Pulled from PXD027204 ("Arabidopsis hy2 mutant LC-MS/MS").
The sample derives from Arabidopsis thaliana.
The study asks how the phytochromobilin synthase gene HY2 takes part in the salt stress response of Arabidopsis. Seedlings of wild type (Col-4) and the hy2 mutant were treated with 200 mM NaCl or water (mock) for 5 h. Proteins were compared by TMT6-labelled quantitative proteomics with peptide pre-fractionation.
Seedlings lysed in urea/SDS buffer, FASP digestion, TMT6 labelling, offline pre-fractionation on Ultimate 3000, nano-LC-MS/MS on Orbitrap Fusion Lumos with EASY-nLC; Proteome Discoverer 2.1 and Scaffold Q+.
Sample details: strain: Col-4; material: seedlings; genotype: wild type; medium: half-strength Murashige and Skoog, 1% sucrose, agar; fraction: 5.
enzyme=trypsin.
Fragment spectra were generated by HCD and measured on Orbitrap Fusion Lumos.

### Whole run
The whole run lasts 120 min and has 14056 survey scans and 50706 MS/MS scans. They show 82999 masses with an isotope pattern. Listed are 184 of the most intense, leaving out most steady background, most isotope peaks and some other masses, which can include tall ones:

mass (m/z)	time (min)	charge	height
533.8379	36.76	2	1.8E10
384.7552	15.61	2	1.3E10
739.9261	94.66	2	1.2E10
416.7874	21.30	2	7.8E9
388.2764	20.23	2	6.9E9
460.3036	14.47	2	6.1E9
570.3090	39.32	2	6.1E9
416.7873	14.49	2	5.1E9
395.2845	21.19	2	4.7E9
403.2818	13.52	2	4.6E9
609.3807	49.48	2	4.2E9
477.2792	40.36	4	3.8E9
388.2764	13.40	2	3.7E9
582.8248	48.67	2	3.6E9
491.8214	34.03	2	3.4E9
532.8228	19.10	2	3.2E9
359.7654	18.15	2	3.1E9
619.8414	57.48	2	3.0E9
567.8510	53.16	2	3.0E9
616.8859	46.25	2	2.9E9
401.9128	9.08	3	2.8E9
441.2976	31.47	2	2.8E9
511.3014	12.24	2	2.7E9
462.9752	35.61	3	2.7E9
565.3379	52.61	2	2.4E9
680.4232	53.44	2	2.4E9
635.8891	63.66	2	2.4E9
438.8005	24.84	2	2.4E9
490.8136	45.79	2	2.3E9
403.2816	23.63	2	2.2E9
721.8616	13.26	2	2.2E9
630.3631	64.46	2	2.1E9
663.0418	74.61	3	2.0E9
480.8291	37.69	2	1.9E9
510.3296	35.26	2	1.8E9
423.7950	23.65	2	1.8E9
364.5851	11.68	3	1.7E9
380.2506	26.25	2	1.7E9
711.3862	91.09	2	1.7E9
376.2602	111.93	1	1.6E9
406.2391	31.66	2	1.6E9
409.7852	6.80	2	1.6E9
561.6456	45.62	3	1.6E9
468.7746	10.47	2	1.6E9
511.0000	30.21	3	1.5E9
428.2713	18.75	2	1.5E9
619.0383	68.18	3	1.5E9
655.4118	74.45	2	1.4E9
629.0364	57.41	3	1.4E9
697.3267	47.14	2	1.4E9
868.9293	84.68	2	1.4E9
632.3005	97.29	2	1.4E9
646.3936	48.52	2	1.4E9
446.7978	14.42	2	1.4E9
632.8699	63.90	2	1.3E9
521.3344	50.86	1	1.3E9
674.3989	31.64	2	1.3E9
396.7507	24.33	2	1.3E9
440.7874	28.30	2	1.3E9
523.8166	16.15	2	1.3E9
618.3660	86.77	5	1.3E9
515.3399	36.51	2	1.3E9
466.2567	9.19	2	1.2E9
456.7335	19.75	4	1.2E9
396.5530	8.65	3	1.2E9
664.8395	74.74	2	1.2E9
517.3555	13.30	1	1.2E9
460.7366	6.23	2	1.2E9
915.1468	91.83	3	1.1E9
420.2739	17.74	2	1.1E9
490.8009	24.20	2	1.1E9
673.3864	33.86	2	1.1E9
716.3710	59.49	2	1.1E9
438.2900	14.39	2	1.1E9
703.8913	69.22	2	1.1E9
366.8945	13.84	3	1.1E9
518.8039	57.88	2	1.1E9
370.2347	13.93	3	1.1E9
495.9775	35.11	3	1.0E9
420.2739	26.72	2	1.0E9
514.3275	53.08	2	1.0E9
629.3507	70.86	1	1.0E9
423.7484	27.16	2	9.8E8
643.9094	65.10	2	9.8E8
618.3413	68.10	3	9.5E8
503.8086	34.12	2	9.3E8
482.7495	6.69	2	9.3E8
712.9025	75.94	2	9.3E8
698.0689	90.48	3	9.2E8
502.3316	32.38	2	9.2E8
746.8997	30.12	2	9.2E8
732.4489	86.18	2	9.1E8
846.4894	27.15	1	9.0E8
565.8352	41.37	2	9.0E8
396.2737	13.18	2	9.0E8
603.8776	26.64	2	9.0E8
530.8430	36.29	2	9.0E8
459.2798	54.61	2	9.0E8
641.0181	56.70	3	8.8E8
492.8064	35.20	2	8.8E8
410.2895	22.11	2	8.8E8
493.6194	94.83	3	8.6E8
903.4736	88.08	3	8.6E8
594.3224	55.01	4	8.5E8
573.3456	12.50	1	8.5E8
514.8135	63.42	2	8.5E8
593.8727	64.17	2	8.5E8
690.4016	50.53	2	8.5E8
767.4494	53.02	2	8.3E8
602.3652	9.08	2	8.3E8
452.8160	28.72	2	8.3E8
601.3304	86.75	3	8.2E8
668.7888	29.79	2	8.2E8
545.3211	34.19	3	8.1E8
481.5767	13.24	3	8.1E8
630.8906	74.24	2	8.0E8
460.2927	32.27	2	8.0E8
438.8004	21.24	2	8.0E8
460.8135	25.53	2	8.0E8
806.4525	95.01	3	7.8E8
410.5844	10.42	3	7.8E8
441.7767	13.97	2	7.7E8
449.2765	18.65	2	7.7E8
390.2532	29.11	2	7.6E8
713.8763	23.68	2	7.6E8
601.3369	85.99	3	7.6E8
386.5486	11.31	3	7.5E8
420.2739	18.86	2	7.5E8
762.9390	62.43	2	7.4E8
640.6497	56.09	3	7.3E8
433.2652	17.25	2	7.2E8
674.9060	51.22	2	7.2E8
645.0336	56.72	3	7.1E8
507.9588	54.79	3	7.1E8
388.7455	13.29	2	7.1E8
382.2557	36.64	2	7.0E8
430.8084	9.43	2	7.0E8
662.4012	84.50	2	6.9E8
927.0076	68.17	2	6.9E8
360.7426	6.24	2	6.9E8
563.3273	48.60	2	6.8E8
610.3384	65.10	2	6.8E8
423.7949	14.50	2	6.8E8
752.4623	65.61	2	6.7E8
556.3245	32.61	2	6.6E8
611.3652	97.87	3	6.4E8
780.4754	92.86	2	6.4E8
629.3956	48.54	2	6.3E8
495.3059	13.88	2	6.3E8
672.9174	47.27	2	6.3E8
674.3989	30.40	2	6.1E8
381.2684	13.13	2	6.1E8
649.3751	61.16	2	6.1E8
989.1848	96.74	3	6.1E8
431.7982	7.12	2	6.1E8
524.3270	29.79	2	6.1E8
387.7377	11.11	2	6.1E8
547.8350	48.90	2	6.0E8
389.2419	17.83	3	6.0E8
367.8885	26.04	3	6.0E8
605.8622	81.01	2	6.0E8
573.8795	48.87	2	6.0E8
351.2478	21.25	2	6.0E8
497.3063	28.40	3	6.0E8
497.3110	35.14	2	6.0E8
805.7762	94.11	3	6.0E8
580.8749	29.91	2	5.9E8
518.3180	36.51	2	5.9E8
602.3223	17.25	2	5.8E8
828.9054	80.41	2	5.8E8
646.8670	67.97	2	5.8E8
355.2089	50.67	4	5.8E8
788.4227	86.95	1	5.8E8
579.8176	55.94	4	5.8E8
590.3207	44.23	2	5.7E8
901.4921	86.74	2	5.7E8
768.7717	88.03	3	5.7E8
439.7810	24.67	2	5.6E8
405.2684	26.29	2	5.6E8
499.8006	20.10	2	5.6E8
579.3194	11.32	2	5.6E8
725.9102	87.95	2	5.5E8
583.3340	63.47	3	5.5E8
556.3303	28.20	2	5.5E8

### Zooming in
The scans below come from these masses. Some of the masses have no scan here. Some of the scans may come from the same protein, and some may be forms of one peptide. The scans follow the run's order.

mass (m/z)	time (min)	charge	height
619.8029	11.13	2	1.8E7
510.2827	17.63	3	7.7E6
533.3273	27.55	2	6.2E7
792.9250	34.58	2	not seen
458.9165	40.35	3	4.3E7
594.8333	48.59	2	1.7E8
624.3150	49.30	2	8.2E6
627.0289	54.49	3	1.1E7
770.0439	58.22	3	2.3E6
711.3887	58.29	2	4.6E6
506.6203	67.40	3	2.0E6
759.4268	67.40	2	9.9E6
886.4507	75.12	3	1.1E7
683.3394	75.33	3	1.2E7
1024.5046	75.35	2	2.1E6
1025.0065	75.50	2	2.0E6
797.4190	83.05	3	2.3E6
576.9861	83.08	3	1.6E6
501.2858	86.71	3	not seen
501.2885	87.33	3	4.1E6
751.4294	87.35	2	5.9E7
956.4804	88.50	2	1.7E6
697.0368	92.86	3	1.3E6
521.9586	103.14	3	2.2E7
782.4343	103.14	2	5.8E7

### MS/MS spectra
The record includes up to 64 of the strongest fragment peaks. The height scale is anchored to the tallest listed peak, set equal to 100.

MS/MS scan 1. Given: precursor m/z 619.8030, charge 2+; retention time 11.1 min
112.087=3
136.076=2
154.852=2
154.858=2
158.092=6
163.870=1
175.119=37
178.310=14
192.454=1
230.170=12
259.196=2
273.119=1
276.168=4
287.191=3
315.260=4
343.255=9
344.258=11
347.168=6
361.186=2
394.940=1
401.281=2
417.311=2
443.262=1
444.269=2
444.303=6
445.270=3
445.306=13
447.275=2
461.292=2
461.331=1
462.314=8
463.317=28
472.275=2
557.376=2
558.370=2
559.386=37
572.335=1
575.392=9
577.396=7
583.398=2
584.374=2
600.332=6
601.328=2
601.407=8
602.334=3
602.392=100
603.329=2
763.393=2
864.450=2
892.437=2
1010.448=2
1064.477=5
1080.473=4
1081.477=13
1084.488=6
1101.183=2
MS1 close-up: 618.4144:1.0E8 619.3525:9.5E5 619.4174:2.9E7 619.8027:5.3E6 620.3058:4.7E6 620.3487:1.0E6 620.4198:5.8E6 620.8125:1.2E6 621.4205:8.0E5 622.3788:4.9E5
Best hit: (tmt)-GQGQYEGDR - almost certain, 98%
Peaks accounted for: 112.087 (R-NH3 immonium) | 136.076 (Y immonium) | 158.092 (y1-NH3) | 175.119 (y1) | 230.170 (cleaved tag) | 259.196 (a1) | 273.119 (y2-NH3) | 287.191 (b1) | 347.168 (y3) | 472.275 (b3) | 572.335 (a4) | 600.332 (b4) | 763.393 (b5) | 892.437 (b6) | 1064.477 (b8)

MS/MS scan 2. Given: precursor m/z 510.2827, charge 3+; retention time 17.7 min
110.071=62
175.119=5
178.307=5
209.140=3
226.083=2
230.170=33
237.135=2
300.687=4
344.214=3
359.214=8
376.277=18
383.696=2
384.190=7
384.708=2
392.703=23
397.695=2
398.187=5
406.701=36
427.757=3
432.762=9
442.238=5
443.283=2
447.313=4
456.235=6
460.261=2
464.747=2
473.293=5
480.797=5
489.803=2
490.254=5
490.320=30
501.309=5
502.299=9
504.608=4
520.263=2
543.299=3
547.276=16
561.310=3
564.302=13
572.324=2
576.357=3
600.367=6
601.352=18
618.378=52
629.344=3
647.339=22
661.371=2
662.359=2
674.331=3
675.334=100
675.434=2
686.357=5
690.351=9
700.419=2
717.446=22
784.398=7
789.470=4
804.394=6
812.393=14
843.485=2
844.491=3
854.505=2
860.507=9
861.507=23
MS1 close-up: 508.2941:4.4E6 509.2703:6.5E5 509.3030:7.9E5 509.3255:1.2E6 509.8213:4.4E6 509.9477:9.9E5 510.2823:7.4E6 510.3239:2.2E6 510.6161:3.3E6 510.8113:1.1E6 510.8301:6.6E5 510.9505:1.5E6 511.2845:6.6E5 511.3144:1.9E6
Best hit: (tmt)-EMGQHVQNK(tmt) - almost certain, 99%
Peaks accounted for: 110.071 (H immonium) | 209.140 (HV-CO internal) | 230.170 (cleaved tag) | 237.135 (HV internal) | 359.214 (b1) | 376.277 (y1) | 397.695 (b5-H2O++) | 398.187 (b5-NH3++) | 406.701 (b5++) | 427.757 (y5++) | 456.235 (b6++) | 473.293 (y2-NH3) | 490.254 (b2) | 490.320 (y2) | 504.608 (parent-NH3+++) | 520.263 (b7++) | 547.276 (b3) | 600.367 (y3-H2O) | 601.352 (y3-NH3) | 618.378 (y3) | 647.339 (a4) | 675.334 (b4) | 700.419 (y4-NH3) | 717.446 (y4) | 784.398 (a5) | 812.393 (b5) | 854.505 (y5)

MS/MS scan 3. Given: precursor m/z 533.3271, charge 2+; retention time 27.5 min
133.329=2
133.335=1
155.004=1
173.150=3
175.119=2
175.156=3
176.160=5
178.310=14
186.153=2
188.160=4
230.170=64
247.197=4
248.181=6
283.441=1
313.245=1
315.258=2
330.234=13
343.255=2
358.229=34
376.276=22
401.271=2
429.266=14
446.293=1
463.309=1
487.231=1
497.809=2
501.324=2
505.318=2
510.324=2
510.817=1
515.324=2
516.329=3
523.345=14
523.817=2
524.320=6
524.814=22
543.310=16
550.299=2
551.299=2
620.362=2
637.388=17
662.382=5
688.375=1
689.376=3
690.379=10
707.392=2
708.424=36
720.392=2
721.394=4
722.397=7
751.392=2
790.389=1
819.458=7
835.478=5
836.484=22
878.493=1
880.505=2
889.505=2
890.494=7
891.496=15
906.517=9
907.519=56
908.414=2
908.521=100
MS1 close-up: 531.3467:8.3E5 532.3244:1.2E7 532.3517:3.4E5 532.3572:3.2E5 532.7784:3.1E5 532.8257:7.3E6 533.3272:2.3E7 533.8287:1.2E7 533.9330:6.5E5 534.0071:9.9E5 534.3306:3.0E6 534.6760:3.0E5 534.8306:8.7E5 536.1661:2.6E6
Best hit: unassigned

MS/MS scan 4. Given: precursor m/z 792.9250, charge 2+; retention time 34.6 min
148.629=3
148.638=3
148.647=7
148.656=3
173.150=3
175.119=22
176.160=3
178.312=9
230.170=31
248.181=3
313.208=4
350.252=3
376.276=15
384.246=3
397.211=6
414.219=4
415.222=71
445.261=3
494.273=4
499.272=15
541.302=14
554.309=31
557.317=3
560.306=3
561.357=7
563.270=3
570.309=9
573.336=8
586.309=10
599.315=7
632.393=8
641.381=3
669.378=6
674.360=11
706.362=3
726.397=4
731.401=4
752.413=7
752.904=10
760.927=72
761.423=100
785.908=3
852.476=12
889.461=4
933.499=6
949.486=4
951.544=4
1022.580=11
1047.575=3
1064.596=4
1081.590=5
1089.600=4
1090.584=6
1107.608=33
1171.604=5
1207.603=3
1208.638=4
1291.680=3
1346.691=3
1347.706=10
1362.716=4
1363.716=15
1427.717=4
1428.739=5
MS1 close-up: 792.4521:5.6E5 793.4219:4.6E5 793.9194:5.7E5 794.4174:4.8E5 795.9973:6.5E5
Best hit: (tmt)-M(ox)ADAVGYAGQK(tmt) - highly likely, 90%
Peaks accounted for: 230.170 (cleaved tag) | 376.276 (y1) | 384.246 (b2-CH4SO) | 499.272 (b3-CH4SO) | 560.306 (y9-H2O++) | 561.357 (y3) | 563.270 (b3) | 570.309 (b4-CH4SO) | 632.393 (y4) | 669.378 (b5-CH4SO) | 726.397 (b6-CH4SO) | 760.927 (parent-CH4SO++) | 761.423 (parent-CH4SO++ 13C) | 852.476 (y6) | 889.461 (b7-CH4SO) | 951.544 (y7) | 1022.580 (y8) | 1208.638 (y10)

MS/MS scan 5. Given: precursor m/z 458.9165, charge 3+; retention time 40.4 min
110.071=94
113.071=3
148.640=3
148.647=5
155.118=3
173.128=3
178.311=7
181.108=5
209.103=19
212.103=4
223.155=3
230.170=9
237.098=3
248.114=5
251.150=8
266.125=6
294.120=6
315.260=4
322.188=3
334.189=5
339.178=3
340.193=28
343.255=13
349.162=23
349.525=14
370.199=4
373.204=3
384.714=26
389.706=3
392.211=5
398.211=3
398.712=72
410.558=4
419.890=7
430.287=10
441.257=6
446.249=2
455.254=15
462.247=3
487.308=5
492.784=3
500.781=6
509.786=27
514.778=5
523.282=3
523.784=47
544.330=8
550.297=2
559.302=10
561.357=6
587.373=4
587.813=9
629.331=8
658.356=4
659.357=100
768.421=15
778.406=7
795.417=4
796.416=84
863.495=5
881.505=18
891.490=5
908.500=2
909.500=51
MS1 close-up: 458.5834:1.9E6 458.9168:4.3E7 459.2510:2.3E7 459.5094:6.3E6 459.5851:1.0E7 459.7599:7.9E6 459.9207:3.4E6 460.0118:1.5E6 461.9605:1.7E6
Best hit: no peptide assigned

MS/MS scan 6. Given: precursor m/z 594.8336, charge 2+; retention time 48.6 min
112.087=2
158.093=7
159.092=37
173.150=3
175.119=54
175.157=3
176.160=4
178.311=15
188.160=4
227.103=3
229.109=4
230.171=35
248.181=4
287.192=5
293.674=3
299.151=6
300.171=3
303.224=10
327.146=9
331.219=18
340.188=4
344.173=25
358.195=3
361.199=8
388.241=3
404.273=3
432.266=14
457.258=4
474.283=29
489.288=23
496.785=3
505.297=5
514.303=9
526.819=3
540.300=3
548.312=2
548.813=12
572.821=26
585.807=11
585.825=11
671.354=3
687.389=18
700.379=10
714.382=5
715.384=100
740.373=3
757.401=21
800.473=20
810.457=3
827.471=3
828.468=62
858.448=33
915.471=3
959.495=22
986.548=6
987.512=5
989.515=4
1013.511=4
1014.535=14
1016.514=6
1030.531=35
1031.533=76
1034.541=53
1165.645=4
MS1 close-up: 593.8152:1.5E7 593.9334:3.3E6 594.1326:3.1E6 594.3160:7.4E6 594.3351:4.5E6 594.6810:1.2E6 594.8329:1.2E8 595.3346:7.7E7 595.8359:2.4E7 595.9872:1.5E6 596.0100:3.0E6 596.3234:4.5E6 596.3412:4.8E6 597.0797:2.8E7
Best hit: (tmt)-TTGPEIWR - almost certain, 99%
Peaks accounted for: 112.087 (R-NH3 immonium) | 158.093 (y1-NH3) | 159.092 (W immonium) | 175.119 (y1) | 227.103 (PE internal) | 230.171 (cleaved tag) | 300.171 (IW internal) | 303.224 (a1) | 331.219 (b1) | 340.188 (PEI internal) | 344.173 (y2-NH3) | 361.199 (y2) | 404.273 (a2) | 432.266 (b2) | 457.258 (y3-NH3) | 474.283 (y3) | 489.288 (b3) | 585.825 (parent-H2O++) | 687.389 (a5) | 700.379 (y5) | 715.384 (b5) | 740.373 (y6-NH3) | 757.401 (y6) | 800.473 (a6) | 810.457 (b6-H2O) | 828.468 (b6) | 858.448 (y7)

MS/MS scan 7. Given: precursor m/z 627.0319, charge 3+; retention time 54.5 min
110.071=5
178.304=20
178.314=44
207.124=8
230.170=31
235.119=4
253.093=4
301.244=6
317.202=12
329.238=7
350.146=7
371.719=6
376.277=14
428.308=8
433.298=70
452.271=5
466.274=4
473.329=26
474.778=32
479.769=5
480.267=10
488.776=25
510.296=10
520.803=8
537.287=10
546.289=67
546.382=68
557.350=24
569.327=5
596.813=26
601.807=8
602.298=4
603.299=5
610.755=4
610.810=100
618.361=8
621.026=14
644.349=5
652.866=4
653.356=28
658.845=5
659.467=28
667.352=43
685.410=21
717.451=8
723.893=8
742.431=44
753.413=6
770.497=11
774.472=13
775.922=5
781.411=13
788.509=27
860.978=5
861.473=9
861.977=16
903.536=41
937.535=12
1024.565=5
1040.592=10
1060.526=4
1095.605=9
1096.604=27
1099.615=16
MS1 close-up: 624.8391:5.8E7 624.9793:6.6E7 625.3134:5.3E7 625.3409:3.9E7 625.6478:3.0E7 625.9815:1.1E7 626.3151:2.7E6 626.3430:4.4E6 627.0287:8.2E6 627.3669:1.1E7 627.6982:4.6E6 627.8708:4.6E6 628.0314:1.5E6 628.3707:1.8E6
Best hit: (tmt)-VVEQGPHDELLGK(tmt) - almost certain, 99%
Peaks accounted for: 110.071 (H immonium) | 207.124 (PH-CO internal) | 230.170 (cleaved tag) | 235.119 (PH internal) | 253.093 (HD internal) | 301.244 (a1) | 329.238 (b1) | 350.146 (PHD internal) | 376.277 (y1) | 428.308 (b2) | 433.298 (y2) | 452.271 (y6++) | 479.769 (b7-H2O++) | 488.776 (b7++) | 520.803 (y7++) | 537.287 (b8-H2O++) | 546.289 (b8++) | 546.382 (y3) | 557.350 (b3) | 569.327 (y8++) | 601.807 (b9-H2O++) | 602.298 (b9-NH3++) | 610.810 (b9++) | 621.026 (parent-H2O+++) | 652.866 (y10-H2O++) | 653.356 (y10-NH3++) | 658.845 (b10-NH3++) | 659.467 (y4) | 667.352 (b10++) | 685.410 (b4) | 723.893 (b11++) | 742.431 (b5) | 770.497 (y5-H2O) | 775.922 (y12++) | 788.509 (y5) | 903.536 (y6) | 1040.592 (y7)
Probably co-isolated: (tmt)-SYGPFPK(tmt), 2+, precursor 627.37. Ions: 473.329 (y2) | 480.267 (b2) | 717.451 (y4) | 774.472 (y5) | 781.411 (b5) | 937.535 (y6)

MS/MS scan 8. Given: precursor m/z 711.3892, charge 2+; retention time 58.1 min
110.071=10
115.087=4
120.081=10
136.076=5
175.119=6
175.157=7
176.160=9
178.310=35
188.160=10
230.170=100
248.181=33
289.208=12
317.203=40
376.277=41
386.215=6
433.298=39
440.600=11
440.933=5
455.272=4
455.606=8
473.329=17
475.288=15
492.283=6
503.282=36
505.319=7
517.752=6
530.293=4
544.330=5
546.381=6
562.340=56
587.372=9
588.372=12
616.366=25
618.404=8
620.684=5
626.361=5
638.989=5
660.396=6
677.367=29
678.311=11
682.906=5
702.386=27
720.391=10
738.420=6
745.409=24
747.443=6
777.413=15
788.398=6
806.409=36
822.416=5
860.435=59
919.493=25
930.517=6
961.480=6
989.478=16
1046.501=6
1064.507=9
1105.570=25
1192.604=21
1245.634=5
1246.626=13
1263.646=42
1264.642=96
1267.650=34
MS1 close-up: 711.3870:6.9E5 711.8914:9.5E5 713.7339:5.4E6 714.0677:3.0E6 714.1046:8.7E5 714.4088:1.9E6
Best hit: (tmt)-SWIEDEGK(tmt) - almost certain, 99%
Peaks accounted for: 230.170 (cleaved tag) | 289.208 (a1) | 317.203 (b1) | 376.277 (y1) | 433.298 (y2) | 475.288 (a2) | 503.282 (b2) | 544.330 (y3-H2O) | 562.340 (y3) | 588.372 (a3) | 616.366 (b3) | 677.367 (y4) | 702.386 (parent-H2O++) | 745.409 (b4) | 788.398 (y5-H2O) | 806.409 (y5) | 860.435 (b5) | 919.493 (y6) | 961.480 (a6) | 989.478 (b6) | 1046.501 (b7) | 1105.570 (y7)

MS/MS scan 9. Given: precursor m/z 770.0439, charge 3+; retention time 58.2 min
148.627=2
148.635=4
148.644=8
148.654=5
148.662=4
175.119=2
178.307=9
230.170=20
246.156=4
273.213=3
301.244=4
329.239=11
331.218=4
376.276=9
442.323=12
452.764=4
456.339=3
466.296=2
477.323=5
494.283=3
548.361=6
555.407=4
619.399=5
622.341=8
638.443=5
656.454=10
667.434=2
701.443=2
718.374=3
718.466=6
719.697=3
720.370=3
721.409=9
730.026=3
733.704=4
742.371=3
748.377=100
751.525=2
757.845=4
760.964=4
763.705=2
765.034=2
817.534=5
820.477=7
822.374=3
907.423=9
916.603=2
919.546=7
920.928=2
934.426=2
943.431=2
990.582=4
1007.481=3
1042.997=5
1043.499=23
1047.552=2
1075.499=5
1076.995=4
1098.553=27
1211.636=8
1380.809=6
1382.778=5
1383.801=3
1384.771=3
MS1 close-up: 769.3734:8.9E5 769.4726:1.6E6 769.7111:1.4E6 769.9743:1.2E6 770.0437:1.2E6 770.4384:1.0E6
Best hit: no confident match
Several fragments fit a peptide of similar m/z: (tmt)-TYQVVVAATK(tmt), 2+, precursor 769.47. Ions: 376.276 (y1) | 477.323 (y2) | 494.283 (b2) | 548.361 (y3) | 619.399 (y4) | 622.341 (b3) | 718.466 (y5) | 721.409 (b4) | 817.534 (y6) | 820.477 (b5) | 916.603 (y7) | 919.546 (b6) | 990.582 (b7)

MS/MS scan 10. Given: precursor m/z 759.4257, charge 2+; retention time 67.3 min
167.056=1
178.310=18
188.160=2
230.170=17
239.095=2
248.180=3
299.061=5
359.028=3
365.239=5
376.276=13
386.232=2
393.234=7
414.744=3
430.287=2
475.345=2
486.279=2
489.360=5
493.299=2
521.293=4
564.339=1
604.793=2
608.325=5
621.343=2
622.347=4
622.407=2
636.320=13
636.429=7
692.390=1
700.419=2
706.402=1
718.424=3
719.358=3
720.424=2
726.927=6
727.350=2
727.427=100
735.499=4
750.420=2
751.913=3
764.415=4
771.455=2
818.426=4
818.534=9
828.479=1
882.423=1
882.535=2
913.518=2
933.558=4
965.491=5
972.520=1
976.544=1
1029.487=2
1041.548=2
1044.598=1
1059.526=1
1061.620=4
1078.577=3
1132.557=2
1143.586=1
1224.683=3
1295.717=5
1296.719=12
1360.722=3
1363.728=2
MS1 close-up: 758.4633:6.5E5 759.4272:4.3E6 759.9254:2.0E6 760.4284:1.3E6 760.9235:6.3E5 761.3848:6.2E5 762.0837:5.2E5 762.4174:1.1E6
Best hit: (tmt)-YQDM(ox)VFLK(tmt) - almost certain, 99%
Peaks accounted for: 230.170 (cleaved tag) | 365.239 (a1) | 376.276 (y1) | 393.234 (b1) | 489.360 (y2) | 493.299 (a2) | 521.293 (b2) | 608.325 (a3) | 636.320 (b3) | 636.429 (y3) | 719.358 (b4-CH4SO) | 727.427 (parent-CH4SO++) | 735.499 (y4) | 750.420 (parent-H2O++) | 818.426 (b5-CH4SO) | 818.534 (y5-CH4SO) | 882.423 (b5) | 882.535 (y5) | 933.558 (y6-CH4SO) | 965.491 (b6-CH4SO) | 1029.487 (b6) | 1061.620 (y7-CH4SO) | 1078.577 (b7-CH4SO)

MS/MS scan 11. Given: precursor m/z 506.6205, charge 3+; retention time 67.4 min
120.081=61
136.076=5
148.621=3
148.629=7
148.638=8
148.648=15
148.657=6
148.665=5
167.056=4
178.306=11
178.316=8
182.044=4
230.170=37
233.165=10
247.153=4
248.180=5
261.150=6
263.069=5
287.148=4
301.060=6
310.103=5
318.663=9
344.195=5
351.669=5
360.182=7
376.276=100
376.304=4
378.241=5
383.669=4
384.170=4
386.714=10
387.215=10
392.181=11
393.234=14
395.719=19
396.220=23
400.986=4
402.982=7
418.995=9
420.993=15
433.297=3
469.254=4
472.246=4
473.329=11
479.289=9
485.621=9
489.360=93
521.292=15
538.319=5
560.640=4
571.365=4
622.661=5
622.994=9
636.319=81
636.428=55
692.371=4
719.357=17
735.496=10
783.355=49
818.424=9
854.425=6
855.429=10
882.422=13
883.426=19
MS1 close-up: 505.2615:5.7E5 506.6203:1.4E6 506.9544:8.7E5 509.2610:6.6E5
Same neutral mass as scan 10, at another charge and at about the same time. Shared peaks include scan 10's b1, b2, b3, b5, y1, y2, y3 and y4.
Best hit: (tmt)-YQDM(ox)VFLK(tmt) - almost certain, 99%
Peaks accounted for: 120.081 (F immonium) | 136.076 (Y immonium) | 230.170 (cleaved tag) | 263.069 (DM(ox) internal) | 376.276 (y1) | 393.234 (b1) | 489.360 (y2) | 521.292 (b2) | 636.319 (b3) | 636.428 (y3) | 719.357 (b4-CH4SO) | 735.496 (y4) | 783.355 (b4) | 818.424 (b5-CH4SO) | 854.425 (a5) | 882.422 (b5)

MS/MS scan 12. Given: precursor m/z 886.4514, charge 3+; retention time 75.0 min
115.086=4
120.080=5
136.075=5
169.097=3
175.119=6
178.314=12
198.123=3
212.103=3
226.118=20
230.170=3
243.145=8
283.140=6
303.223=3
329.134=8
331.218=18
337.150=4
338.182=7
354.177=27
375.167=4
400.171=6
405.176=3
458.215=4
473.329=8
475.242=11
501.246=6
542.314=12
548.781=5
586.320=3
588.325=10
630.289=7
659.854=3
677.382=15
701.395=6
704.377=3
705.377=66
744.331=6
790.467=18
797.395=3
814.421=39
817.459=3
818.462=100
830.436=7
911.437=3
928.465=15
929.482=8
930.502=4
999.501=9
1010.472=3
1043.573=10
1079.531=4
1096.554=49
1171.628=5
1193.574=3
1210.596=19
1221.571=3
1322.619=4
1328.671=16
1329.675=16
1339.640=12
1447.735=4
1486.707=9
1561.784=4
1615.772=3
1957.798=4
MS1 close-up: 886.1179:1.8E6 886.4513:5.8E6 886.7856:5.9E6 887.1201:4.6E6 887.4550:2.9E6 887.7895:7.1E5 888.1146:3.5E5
Best hit: (tmt)-TPGGYIPQQFENPANPEIHYR - almost certain, 99%
Peaks accounted for: 120.080 (F immonium) | 136.075 (Y immonium) | 169.097 (PA internal) | 175.119 (y1) | 198.123 (PQ-CO internal) | 212.103 (NP internal) | 226.118 (PQ internal) | 230.170 (cleaved tag) | 283.140 (NPA internal) | 303.223 (a1) | 331.218 (b1) | 338.182 (y2) | 354.177 (PQQ internal) | 375.167 (PGGY internal) | 405.176 (QFE internal) | 458.215 (y3-NH3) | 475.242 (y3) | 501.246 (PQQF internal) | 542.314 (b4) | 548.781 (y9++) | 588.325 (y4) | 630.289 (PQQFE internal) | 677.382 (a5) | 705.377 (b5) | 744.331 (PQQFEN internal) | 790.467 (a6) | 797.395 (y6-NH3) | 814.421 (y6) | 818.462 (b6) | 911.437 (y7-NH3) | 928.465 (y7) | 999.501 (y8) | 1043.573 (b8) | 1079.531 (y9-NH3) | 1096.554 (y9) | 1171.628 (b9) | 1193.574 (y10-NH3) | 1210.596 (y10) | 1322.619 (y11-NH3) | 1339.640 (y11) | 1447.735 (b11) | 1486.707 (y12) | 1561.784 (b12)

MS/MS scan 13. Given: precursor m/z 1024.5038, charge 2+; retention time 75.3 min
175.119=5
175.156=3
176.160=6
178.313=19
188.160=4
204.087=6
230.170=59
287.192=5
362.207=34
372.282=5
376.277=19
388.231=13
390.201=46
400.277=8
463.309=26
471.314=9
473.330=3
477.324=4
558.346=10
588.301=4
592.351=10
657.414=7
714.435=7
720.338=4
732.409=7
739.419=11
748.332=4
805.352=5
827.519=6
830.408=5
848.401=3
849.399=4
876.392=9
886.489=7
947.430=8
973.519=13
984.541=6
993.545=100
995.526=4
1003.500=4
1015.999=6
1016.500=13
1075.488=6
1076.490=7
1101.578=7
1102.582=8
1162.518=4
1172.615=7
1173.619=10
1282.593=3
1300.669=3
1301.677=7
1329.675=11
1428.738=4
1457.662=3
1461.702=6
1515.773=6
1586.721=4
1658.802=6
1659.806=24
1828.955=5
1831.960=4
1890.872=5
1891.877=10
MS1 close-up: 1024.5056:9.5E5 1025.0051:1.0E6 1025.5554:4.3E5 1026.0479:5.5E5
Best hit: (tmt)-C(cam)PTC(cam)GAAQSFFESK(tmt) - almost certain, 99%
Peaks accounted for: 230.170 (cleaved tag) | 362.207 (a1) | 376.277 (y1) | 390.201 (b1) | 463.309 (y2) | 588.301 (b3) | 592.351 (y3) | 720.338 (a4) | 739.419 (y4) | 748.332 (b4) | 805.352 (b5) | 848.401 (a6) | 876.392 (b6) | 886.489 (y5) | 947.430 (b7) | 973.519 (y6) | 1015.999 (parent-NH3++) | 1016.500 (parent-NH3++ 13C) | 1075.488 (b8) | 1076.490 (b8 13C) | 1101.578 (y7) | 1102.582 (y7 13C) | 1162.518 (b9) | 1172.615 (y8) | 1300.669 (y10) | 1658.802 (y13)

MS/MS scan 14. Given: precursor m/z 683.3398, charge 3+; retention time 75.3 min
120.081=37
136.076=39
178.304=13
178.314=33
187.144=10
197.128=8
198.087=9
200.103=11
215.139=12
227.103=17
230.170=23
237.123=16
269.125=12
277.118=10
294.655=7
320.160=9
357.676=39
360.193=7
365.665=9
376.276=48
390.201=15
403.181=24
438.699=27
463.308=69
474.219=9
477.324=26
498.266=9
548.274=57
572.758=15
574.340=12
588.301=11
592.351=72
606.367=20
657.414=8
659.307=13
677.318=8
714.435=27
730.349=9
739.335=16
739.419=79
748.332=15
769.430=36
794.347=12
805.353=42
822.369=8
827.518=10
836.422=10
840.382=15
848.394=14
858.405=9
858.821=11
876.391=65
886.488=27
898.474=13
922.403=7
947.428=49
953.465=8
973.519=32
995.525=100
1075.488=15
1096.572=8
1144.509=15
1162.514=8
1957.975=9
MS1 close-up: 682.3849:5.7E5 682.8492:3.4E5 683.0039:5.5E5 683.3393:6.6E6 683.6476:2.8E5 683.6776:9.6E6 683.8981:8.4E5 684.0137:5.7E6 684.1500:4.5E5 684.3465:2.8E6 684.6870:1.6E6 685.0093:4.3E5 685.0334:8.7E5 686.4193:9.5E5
The same neutral mass as scan 13, at another charge and at about the same time. Recurring here: scan 13's b8, b9, y1, y2, y3, y4, y5 and y6.
Best hit: (tmt)-C(cam)PTC(cam)GAAQSFFESK(tmt) - almost certain, 99%
Peaks accounted for: 120.081 (F immonium) | 200.103 (AQ internal) | 230.170 (cleaved tag) | 277.118 (FE internal) | 376.276 (y1) | 390.201 (b1) | 463.308 (y2) | 574.340 (y3-H2O) | 588.301 (b3) | 592.351 (y3) | 739.419 (y4) | 748.332 (b4) | 805.353 (b5) | 848.394 (a6) | 876.391 (b6) | 886.488 (y5) | 947.428 (b7) | 973.519 (y6) | 1075.488 (b8) | 1144.509 (b9-H2O) | 1162.514 (b9)
Probably co-isolated: (tmt)-GLASVGLTSLQSGM(ox)DNVR, 3+, precursor 684.03. Ions: 657.414 (b5) | 714.435 (b6) | 794.347 (y7) | 827.518 (b7) | 922.403 (y8)

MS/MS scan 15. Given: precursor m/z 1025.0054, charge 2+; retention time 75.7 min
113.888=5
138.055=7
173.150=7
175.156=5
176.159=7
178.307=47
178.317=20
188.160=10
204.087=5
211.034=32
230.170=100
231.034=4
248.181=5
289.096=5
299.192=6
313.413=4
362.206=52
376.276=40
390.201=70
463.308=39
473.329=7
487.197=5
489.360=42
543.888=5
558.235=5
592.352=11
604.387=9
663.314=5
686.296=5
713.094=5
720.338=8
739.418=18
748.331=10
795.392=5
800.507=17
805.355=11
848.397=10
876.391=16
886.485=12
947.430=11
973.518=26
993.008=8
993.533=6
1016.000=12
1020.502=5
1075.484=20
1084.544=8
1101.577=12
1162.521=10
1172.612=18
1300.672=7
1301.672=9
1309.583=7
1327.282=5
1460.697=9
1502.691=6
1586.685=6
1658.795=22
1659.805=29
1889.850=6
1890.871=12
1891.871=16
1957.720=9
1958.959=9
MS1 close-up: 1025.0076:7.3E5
Best hit: (tmt)-C(cam)PTC(cam)GAAQSFFESK(tmt) isolated at M+1 - almost certain, 99%
Peaks accounted for: 230.170 (cleaved tag) | 289.096 (C(cam)GA internal) | 362.206 (a1) | 376.276 (y1) | 390.201 (b1) | 463.308 (y2) | 487.197 (PTC(cam)GA internal) | 558.235 (PTC(cam)GAA internal) | 592.352 (y3) | 720.338 (a4) | 739.418 (y4) | 748.331 (b4) | 805.355 (b5) | 848.397 (a6) | 876.391 (b6) | 886.485 (y5) | 947.430 (b7) | 973.518 (y6) | 1075.484 (b8) | 1084.544 (y7-NH3) | 1101.577 (y7) | 1162.521 (b9) | 1172.612 (y8) | 1300.672 (y10) | 1301.672 (y10 13C) | 1309.583 (b10) | 1460.697 (y11) | 1658.795 (y13) | 1659.805 (y13 13C)

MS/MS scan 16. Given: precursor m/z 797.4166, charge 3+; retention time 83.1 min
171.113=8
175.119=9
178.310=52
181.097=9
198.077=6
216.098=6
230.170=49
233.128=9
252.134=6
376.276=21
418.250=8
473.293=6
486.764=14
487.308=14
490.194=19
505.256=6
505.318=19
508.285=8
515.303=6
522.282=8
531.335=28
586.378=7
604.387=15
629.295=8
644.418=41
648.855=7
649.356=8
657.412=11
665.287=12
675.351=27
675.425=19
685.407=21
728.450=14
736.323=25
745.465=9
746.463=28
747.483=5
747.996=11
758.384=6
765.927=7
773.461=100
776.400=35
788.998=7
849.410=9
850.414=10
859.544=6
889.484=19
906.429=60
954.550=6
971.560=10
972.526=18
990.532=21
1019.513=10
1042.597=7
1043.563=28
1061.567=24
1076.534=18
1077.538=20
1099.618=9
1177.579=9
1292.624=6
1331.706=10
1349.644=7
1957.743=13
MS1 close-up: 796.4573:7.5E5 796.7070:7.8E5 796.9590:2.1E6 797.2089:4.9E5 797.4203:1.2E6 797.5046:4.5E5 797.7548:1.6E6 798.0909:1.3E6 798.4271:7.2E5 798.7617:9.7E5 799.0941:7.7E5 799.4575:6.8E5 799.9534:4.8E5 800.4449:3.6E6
Best hit: (tmt)-STLIEPTAGNTGIGLAC(cam)MGAAR - almost certain, 99%
Peaks accounted for: 175.119 (y1) | 230.170 (cleaved tag) | 418.250 (b2) | 505.256 (y5) | 531.335 (b3) | 644.418 (b4) | 665.287 (y6) | 736.323 (y7) | 745.465 (a5) | 773.461 (b5) | 849.410 (y8) | 850.414 (y8 13C) | 906.429 (y9) | 971.560 (b7) | 1019.513 (y10) | 1042.597 (b8) | 1076.534 (y11) | 1077.538 (y11 13C) | 1099.618 (b9) | 1177.579 (y12)

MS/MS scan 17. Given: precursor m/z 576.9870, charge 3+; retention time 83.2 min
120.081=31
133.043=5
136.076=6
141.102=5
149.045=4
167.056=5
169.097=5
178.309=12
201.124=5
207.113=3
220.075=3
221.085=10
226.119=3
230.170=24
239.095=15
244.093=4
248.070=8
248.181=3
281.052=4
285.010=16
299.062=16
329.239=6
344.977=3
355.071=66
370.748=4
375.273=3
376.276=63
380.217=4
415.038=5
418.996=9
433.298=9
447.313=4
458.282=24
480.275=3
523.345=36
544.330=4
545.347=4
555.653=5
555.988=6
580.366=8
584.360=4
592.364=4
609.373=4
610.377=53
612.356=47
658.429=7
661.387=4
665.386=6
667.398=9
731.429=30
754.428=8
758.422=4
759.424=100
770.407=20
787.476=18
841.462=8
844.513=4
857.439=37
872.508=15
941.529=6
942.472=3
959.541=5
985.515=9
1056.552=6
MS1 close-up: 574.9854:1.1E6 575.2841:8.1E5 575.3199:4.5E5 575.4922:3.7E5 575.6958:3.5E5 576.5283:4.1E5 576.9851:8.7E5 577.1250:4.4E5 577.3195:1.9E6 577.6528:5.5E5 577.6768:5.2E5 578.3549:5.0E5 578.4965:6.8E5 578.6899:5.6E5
Best hit: (tmt)-VEPGFISC(cam)SFK(tmt) - almost certain, 99%
Peaks accounted for: 120.081 (F immonium) | 133.043 (C(cam) immonium) | 201.124 (IS internal) | 220.075 (SC(cam)-CO internal) | 230.170 (cleaved tag) | 248.070 (SC(cam) internal) | 329.239 (b1) | 376.276 (y1) | 458.282 (b2) | 523.345 (y2) | 584.360 (a4) | 592.364 (y3-H2O) | 610.377 (y3) | 612.356 (b4) | 731.429 (a5) | 759.424 (b5) | 770.407 (y4) | 844.513 (a6) | 857.439 (y5) | 872.508 (b6) | 941.529 (b7-H2O) | 959.541 (b7)

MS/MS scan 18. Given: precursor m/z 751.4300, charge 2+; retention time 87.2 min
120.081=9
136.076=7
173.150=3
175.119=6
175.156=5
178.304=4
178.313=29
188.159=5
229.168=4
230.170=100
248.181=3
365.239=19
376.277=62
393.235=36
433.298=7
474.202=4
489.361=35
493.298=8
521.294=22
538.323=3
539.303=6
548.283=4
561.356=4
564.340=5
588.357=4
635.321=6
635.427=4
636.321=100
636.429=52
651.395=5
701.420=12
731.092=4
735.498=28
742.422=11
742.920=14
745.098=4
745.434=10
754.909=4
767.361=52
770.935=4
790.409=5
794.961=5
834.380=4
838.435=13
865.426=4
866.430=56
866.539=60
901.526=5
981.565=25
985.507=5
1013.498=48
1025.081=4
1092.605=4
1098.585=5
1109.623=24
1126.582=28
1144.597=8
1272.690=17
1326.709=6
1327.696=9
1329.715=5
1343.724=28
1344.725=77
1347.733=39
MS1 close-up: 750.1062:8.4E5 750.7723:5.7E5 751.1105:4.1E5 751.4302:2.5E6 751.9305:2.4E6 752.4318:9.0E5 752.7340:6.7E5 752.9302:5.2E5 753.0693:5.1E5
Compared with scan 10, the neutral mass is about 15.99 Da lighter. Recurring here: that scan's b1, b2, b3, y1, y2, y3 and y4. Shifted by that mass: that scan's b5 to 866.430, b6 to 1013.498, y5 to 866.539.
Best hit: (tmt)-YQDMVFLK(tmt) - almost certain, 99%
Peaks accounted for: 120.081 (F immonium) | 136.076 (Y immonium) | 230.170 (cleaved tag) | 365.239 (a1) | 376.277 (y1) | 393.235 (b1) | 474.202 (QDMV internal) | 489.361 (y2) | 493.298 (a2) | 521.294 (b2) | 636.321 (b3) | 636.429 (y3) | 735.498 (y4) | 742.422 (parent-H2O++) | 742.920 (parent-NH3++) | 767.361 (b4) | 838.435 (a5) | 866.430 (b5) | 866.539 (y5) | 981.565 (y6) | 985.507 (a6) | 1013.498 (b6) | 1092.605 (y7-NH3) | 1098.585 (a7) | 1109.623 (y7) | 1126.582 (b7)

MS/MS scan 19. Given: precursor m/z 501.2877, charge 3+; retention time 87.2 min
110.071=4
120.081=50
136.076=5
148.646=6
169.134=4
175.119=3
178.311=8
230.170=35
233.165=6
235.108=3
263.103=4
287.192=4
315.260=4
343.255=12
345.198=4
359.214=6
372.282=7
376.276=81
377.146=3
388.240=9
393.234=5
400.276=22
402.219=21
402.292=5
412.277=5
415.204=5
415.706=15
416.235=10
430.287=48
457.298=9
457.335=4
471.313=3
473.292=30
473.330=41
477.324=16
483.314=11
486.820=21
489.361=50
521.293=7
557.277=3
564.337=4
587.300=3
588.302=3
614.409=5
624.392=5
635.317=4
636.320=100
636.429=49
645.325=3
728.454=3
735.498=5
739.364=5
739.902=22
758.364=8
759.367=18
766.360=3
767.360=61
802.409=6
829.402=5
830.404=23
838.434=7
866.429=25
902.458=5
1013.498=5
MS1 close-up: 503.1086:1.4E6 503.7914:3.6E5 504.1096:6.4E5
The same neutral mass as scan 18, at another charge and at about the same time. Recurring here: scan 18's b3, b4, b5, b6, y1, y2, y3 and y4.
Best hit: (tmt)-YQDMVFLK(tmt) - almost certain, 99%
Peaks accounted for: 120.081 (F immonium) | 136.076 (Y immonium) | 230.170 (cleaved tag) | 376.276 (y1) | 393.234 (b1) | 489.361 (y2) | 521.293 (b2) | 636.320 (b3) | 636.429 (y3) | 735.498 (y4) | 739.364 (a4) | 767.360 (b4) | 838.434 (a5) | 866.429 (b5) | 1013.498 (b6)

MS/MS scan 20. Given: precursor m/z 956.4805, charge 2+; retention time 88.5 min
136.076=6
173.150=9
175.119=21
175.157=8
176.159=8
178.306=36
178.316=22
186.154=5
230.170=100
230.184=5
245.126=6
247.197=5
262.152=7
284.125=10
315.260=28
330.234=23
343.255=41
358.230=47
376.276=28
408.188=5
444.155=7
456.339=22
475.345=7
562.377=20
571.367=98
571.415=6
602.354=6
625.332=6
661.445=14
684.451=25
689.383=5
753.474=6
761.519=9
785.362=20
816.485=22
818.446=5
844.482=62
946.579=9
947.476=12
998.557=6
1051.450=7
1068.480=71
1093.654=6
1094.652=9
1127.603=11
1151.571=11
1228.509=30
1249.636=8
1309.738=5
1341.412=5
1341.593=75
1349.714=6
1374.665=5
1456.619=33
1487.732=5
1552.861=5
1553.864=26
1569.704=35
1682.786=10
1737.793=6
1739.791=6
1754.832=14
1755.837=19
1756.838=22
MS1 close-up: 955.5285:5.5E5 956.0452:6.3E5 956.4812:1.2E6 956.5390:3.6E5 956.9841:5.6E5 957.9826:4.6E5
Best hit: (tmt)-LLDLC(cam)PGEC(cam)SLYSR - almost certain, 99%
Peaks accounted for: 136.076 (Y immonium) | 175.119 (y1) | 230.170 (cleaved tag) | 245.126 (y2-NH3) | 262.152 (y2) | 284.125 (PGE internal) | 315.260 (a1) | 343.255 (b1) | 408.188 (y3-NH3) | 444.155 (C(cam)PGE internal) | 456.339 (b2) | 571.367 (b3) | 625.332 (y5) | 684.451 (b4) | 785.362 (y6) | 816.485 (a5) | 844.482 (b5) | 947.476 (parent-H2O++) | 998.557 (b7) | 1051.450 (y9-NH3) | 1068.480 (y9) | 1127.603 (b8) | 1228.509 (y10) | 1341.593 (y11) | 1374.665 (b10) | 1456.619 (y12) | 1569.704 (y13)
Probably co-isolated: (tmt)-QPFSQFGEVVSVK(tmt), 2+, precursor 955.55. Ions: 376.276 (y1) | 475.345 (y2) | 562.377 (y3) | 602.354 (b3) | 661.445 (y4) | 689.383 (b4) | 946.579 (y7) | 1093.654 (y8) | 1249.636 (b9) | 1552.861 (y12)

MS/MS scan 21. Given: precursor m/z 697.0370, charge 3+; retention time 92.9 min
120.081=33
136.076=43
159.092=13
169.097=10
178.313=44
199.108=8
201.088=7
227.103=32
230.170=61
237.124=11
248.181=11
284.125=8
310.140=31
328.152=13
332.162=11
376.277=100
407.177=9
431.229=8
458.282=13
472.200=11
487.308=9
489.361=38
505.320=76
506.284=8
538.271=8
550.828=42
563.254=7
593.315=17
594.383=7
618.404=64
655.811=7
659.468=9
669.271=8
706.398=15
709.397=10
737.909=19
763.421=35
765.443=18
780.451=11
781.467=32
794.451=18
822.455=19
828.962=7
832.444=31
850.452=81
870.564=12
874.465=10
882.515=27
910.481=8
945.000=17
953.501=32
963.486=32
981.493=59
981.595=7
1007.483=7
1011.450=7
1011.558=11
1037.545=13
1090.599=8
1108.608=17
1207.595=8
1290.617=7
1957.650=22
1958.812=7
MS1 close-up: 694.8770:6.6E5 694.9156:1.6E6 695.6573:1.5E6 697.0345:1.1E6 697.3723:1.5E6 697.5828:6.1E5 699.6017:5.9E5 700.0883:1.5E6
Best hit: (tmt)-FESIGSMPETYLEK(tmt) - almost certain, 99%
Peaks accounted for: 120.081 (F immonium) | 136.076 (Y immonium) | 199.108 (PE-CO internal) | 227.103 (PE internal) | 230.170 (cleaved tag) | 310.140 (PET-H2O internal) | 328.152 (PET internal) | 376.277 (y1) | 487.308 (y2-H2O) | 505.320 (y2) | 506.284 (b2) | 593.315 (b3) | 618.404 (y3) | 706.398 (b4) | 763.421 (b5) | 781.467 (y4) | 822.455 (a6) | 832.444 (b6-H2O) | 850.452 (b6) | 882.515 (y5) | 953.501 (a7) | 963.486 (b7-H2O) | 981.493 (b7) | 1011.558 (y6) | 1090.599 (y7-H2O) | 1108.608 (y7) | 1207.595 (b9) | 1290.617 (b10-H2O)

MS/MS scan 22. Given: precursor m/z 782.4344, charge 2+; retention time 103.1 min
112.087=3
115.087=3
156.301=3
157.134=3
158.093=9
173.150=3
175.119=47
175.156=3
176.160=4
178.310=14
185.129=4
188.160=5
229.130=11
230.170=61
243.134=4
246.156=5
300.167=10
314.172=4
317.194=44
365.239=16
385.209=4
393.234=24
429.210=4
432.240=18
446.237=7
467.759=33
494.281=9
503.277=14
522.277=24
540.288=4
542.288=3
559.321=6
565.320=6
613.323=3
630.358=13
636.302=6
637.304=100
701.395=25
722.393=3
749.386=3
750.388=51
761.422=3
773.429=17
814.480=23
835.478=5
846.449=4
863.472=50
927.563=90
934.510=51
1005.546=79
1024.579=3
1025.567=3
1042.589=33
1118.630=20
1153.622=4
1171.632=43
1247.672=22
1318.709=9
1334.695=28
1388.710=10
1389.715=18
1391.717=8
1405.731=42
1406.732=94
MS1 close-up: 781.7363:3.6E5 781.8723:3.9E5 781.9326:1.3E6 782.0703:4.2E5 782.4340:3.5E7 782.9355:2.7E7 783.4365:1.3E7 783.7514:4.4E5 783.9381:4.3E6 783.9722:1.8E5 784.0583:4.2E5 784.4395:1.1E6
Best hit: (tmt)-YEDLLAAIEAAR - almost certain, 99%
Peaks accounted for: 112.087 (R-NH3 immonium) | 157.134 (LA-CO internal) | 158.093 (y1-NH3) | 175.119 (y1) | 185.129 (LA internal) | 229.130 (y2-NH3) | 230.170 (cleaved tag) | 243.134 (IE internal) | 246.156 (y2) | 300.167 (y3-NH3) | 314.172 (AIE internal) | 317.194 (y3) | 365.239 (a1) | 385.209 (AAIE internal) | 393.234 (b1) | 429.210 (y4-NH3) | 446.237 (y4) | 494.281 (a2) | 522.277 (b2) | 542.288 (y5-NH3) | 559.321 (y5) | 630.358 (y6) | 637.304 (b3) | 701.395 (y7) | 722.393 (a4) | 750.388 (b4) | 773.429 (parent-H2O++) | 814.480 (y8) | 835.478 (a5) | 863.472 (b5) | 927.563 (y9) | 934.510 (b6) | 1005.546 (b7) | 1024.579 (y10-H2O) | 1025.567 (y10-NH3) | 1042.589 (y10) | 1118.630 (b8) | 1153.622 (y11-H2O) | 1171.632 (y11) | 1247.672 (b9) | 1318.709 (b10)

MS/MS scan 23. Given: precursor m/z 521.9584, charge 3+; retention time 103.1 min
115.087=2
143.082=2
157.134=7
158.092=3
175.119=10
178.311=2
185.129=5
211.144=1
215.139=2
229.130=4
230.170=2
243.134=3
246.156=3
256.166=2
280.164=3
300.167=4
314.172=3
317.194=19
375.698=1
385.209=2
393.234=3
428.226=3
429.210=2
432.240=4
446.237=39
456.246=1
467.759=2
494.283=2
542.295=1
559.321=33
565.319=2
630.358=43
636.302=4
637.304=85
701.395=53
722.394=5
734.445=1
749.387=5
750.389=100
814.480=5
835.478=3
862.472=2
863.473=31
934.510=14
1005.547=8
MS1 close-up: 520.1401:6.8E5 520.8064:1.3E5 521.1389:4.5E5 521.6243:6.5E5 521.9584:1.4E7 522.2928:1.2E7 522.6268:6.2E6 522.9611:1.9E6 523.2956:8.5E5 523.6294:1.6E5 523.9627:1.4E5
Same neutral mass as scan 22, in a different charge state and at about the same time. Recurring here: scan 22's y1, y2, y3, y4, y5, y6, y7 and y8.
Best hit: (tmt)-YEDLLAAIEAAR - almost certain, 99%
Peaks accounted for: 115.087 (AA-CO internal) | 143.082 (AA internal) | 157.134 (LA-CO internal) | 158.092 (y1-NH3) | 175.119 (y1) | 185.129 (LA internal) | 215.139 (IE-CO internal) | 229.130 (y2-NH3) | 230.170 (cleaved tag) | 243.134 (IE internal) | 246.156 (y2) | 256.166 (LAA internal) | 280.164 (y5++) | 300.167 (y3-NH3) | 314.172 (AIE internal) | 317.194 (y3) | 385.209 (AAIE internal) | 393.234 (b1) | 428.226 (y4-H2O) | 429.210 (y4-NH3) | 446.237 (y4) | 494.283 (a2) | 542.295 (y5-NH3) | 559.321 (y5) | 630.358 (y6) | 637.304 (b3) | 701.395 (y7) | 722.394 (a4) | 750.389 (b4) | 814.480 (y8) | 835.478 (a5) | 863.473 (b5) | 934.510 (b6) | 1005.547 (b7)

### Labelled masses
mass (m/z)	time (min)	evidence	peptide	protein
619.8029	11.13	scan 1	(tmt)-GQGQYEGDR	At5g40420
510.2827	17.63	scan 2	(tmt)-EMGQHVQNK(tmt)	At5g40420
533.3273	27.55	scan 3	unlabelled	-
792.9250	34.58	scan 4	(tmt)-M(ox)ADAVGYAGQK(tmt)	At5g40420
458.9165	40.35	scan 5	unlabelled	-
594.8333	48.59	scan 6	(tmt)-TTGPEIWR	CYSD2 (or a close relative)
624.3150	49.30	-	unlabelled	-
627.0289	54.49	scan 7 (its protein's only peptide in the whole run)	(tmt)-VVEQGPHDELLGK(tmt)	ABCB25 (rests on one peptide)
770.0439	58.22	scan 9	unlabelled	-
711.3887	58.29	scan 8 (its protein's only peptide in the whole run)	(tmt)-SWIEDEGK(tmt)	SLH domain-containing protein (Q9LI75) (rests on one peptide)
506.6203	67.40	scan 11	(tmt)-YQDM(ox)VFLK(tmt)	At5g16400
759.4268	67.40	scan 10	(tmt)-YQDM(ox)VFLK(tmt)	At5g16400
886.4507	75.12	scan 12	(tmt)-TPGGYIPQQFENPANPEIHYR	CYSD2
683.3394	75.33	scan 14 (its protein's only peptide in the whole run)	(tmt)-C(cam)PTC(cam)GAAQSFFESK(tmt)	hypothetical protein (A0A178W6Q7) (rests on one peptide)
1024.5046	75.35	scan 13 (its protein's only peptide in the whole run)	(tmt)-C(cam)PTC(cam)GAAQSFFESK(tmt)	hypothetical protein (A0A178W6Q7) (rests on one peptide)
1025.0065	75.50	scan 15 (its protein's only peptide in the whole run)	(tmt)-C(cam)PTC(cam)GAAQSFFESK(tmt) isolated at M+1	hypothetical protein (A0A178W6Q7) (rests on one peptide)
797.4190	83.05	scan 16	(tmt)-STLIEPTAGNTGIGLAC(cam)MGAAR	CYSD2
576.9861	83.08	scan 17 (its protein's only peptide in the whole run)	(tmt)-VEPGFISC(cam)SFK(tmt)	Acyl-coenzyme A thioesterase 13 (A0A7G2EE05) (rests on one peptide)
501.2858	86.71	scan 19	(tmt)-YQDMVFLK(tmt)	At5g16400
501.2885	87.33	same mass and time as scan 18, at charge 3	(tmt)-YQDMVFLK(tmt)	At5g16400
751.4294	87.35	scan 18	(tmt)-YQDMVFLK(tmt)	At5g16400
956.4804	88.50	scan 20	(tmt)-LLDLC(cam)PGEC(cam)SLYSR	At1g23390
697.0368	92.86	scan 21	(tmt)-FESIGSMPETYLEK(tmt)	At1g23390
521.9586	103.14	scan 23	(tmt)-YEDLLAAIEAAR	At5g16400
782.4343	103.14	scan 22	(tmt)-YEDLLAAIEAAR	At5g16400

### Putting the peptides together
- Scans 1, 2 and 4: 3 peptides of Oleosin 21.2 kDa (At5g40420, Q39165). These scans cover residues 25-33, 149-159 and 162-170 of its 199 residues.
- Scans 6, 12 and 16: 3 peptides of Bifunctional L-3-cyanoalanine synthase/cysteine synthase D2 (CYSD2, Q9SXS7). These scans cover residues 70-91 and 141-169 of its 323 residues. 1 of the peptides could also come from a close relative.
- Scans 10, 11, 18, 19, 22 and 23: 2 peptides of Thioredoxin F2, chloroplastic (At5g16400, Q9XFH9). These scans cover residues 126-133 and 172-183 of its 185 residues.
- Scans 20 and 21: 2 peptides of F-box/kelch-repeat protein At1g23390 (At1g23390, Q9LDE3). These scans cover residues 235-248 and 287-300 of its 394 residues.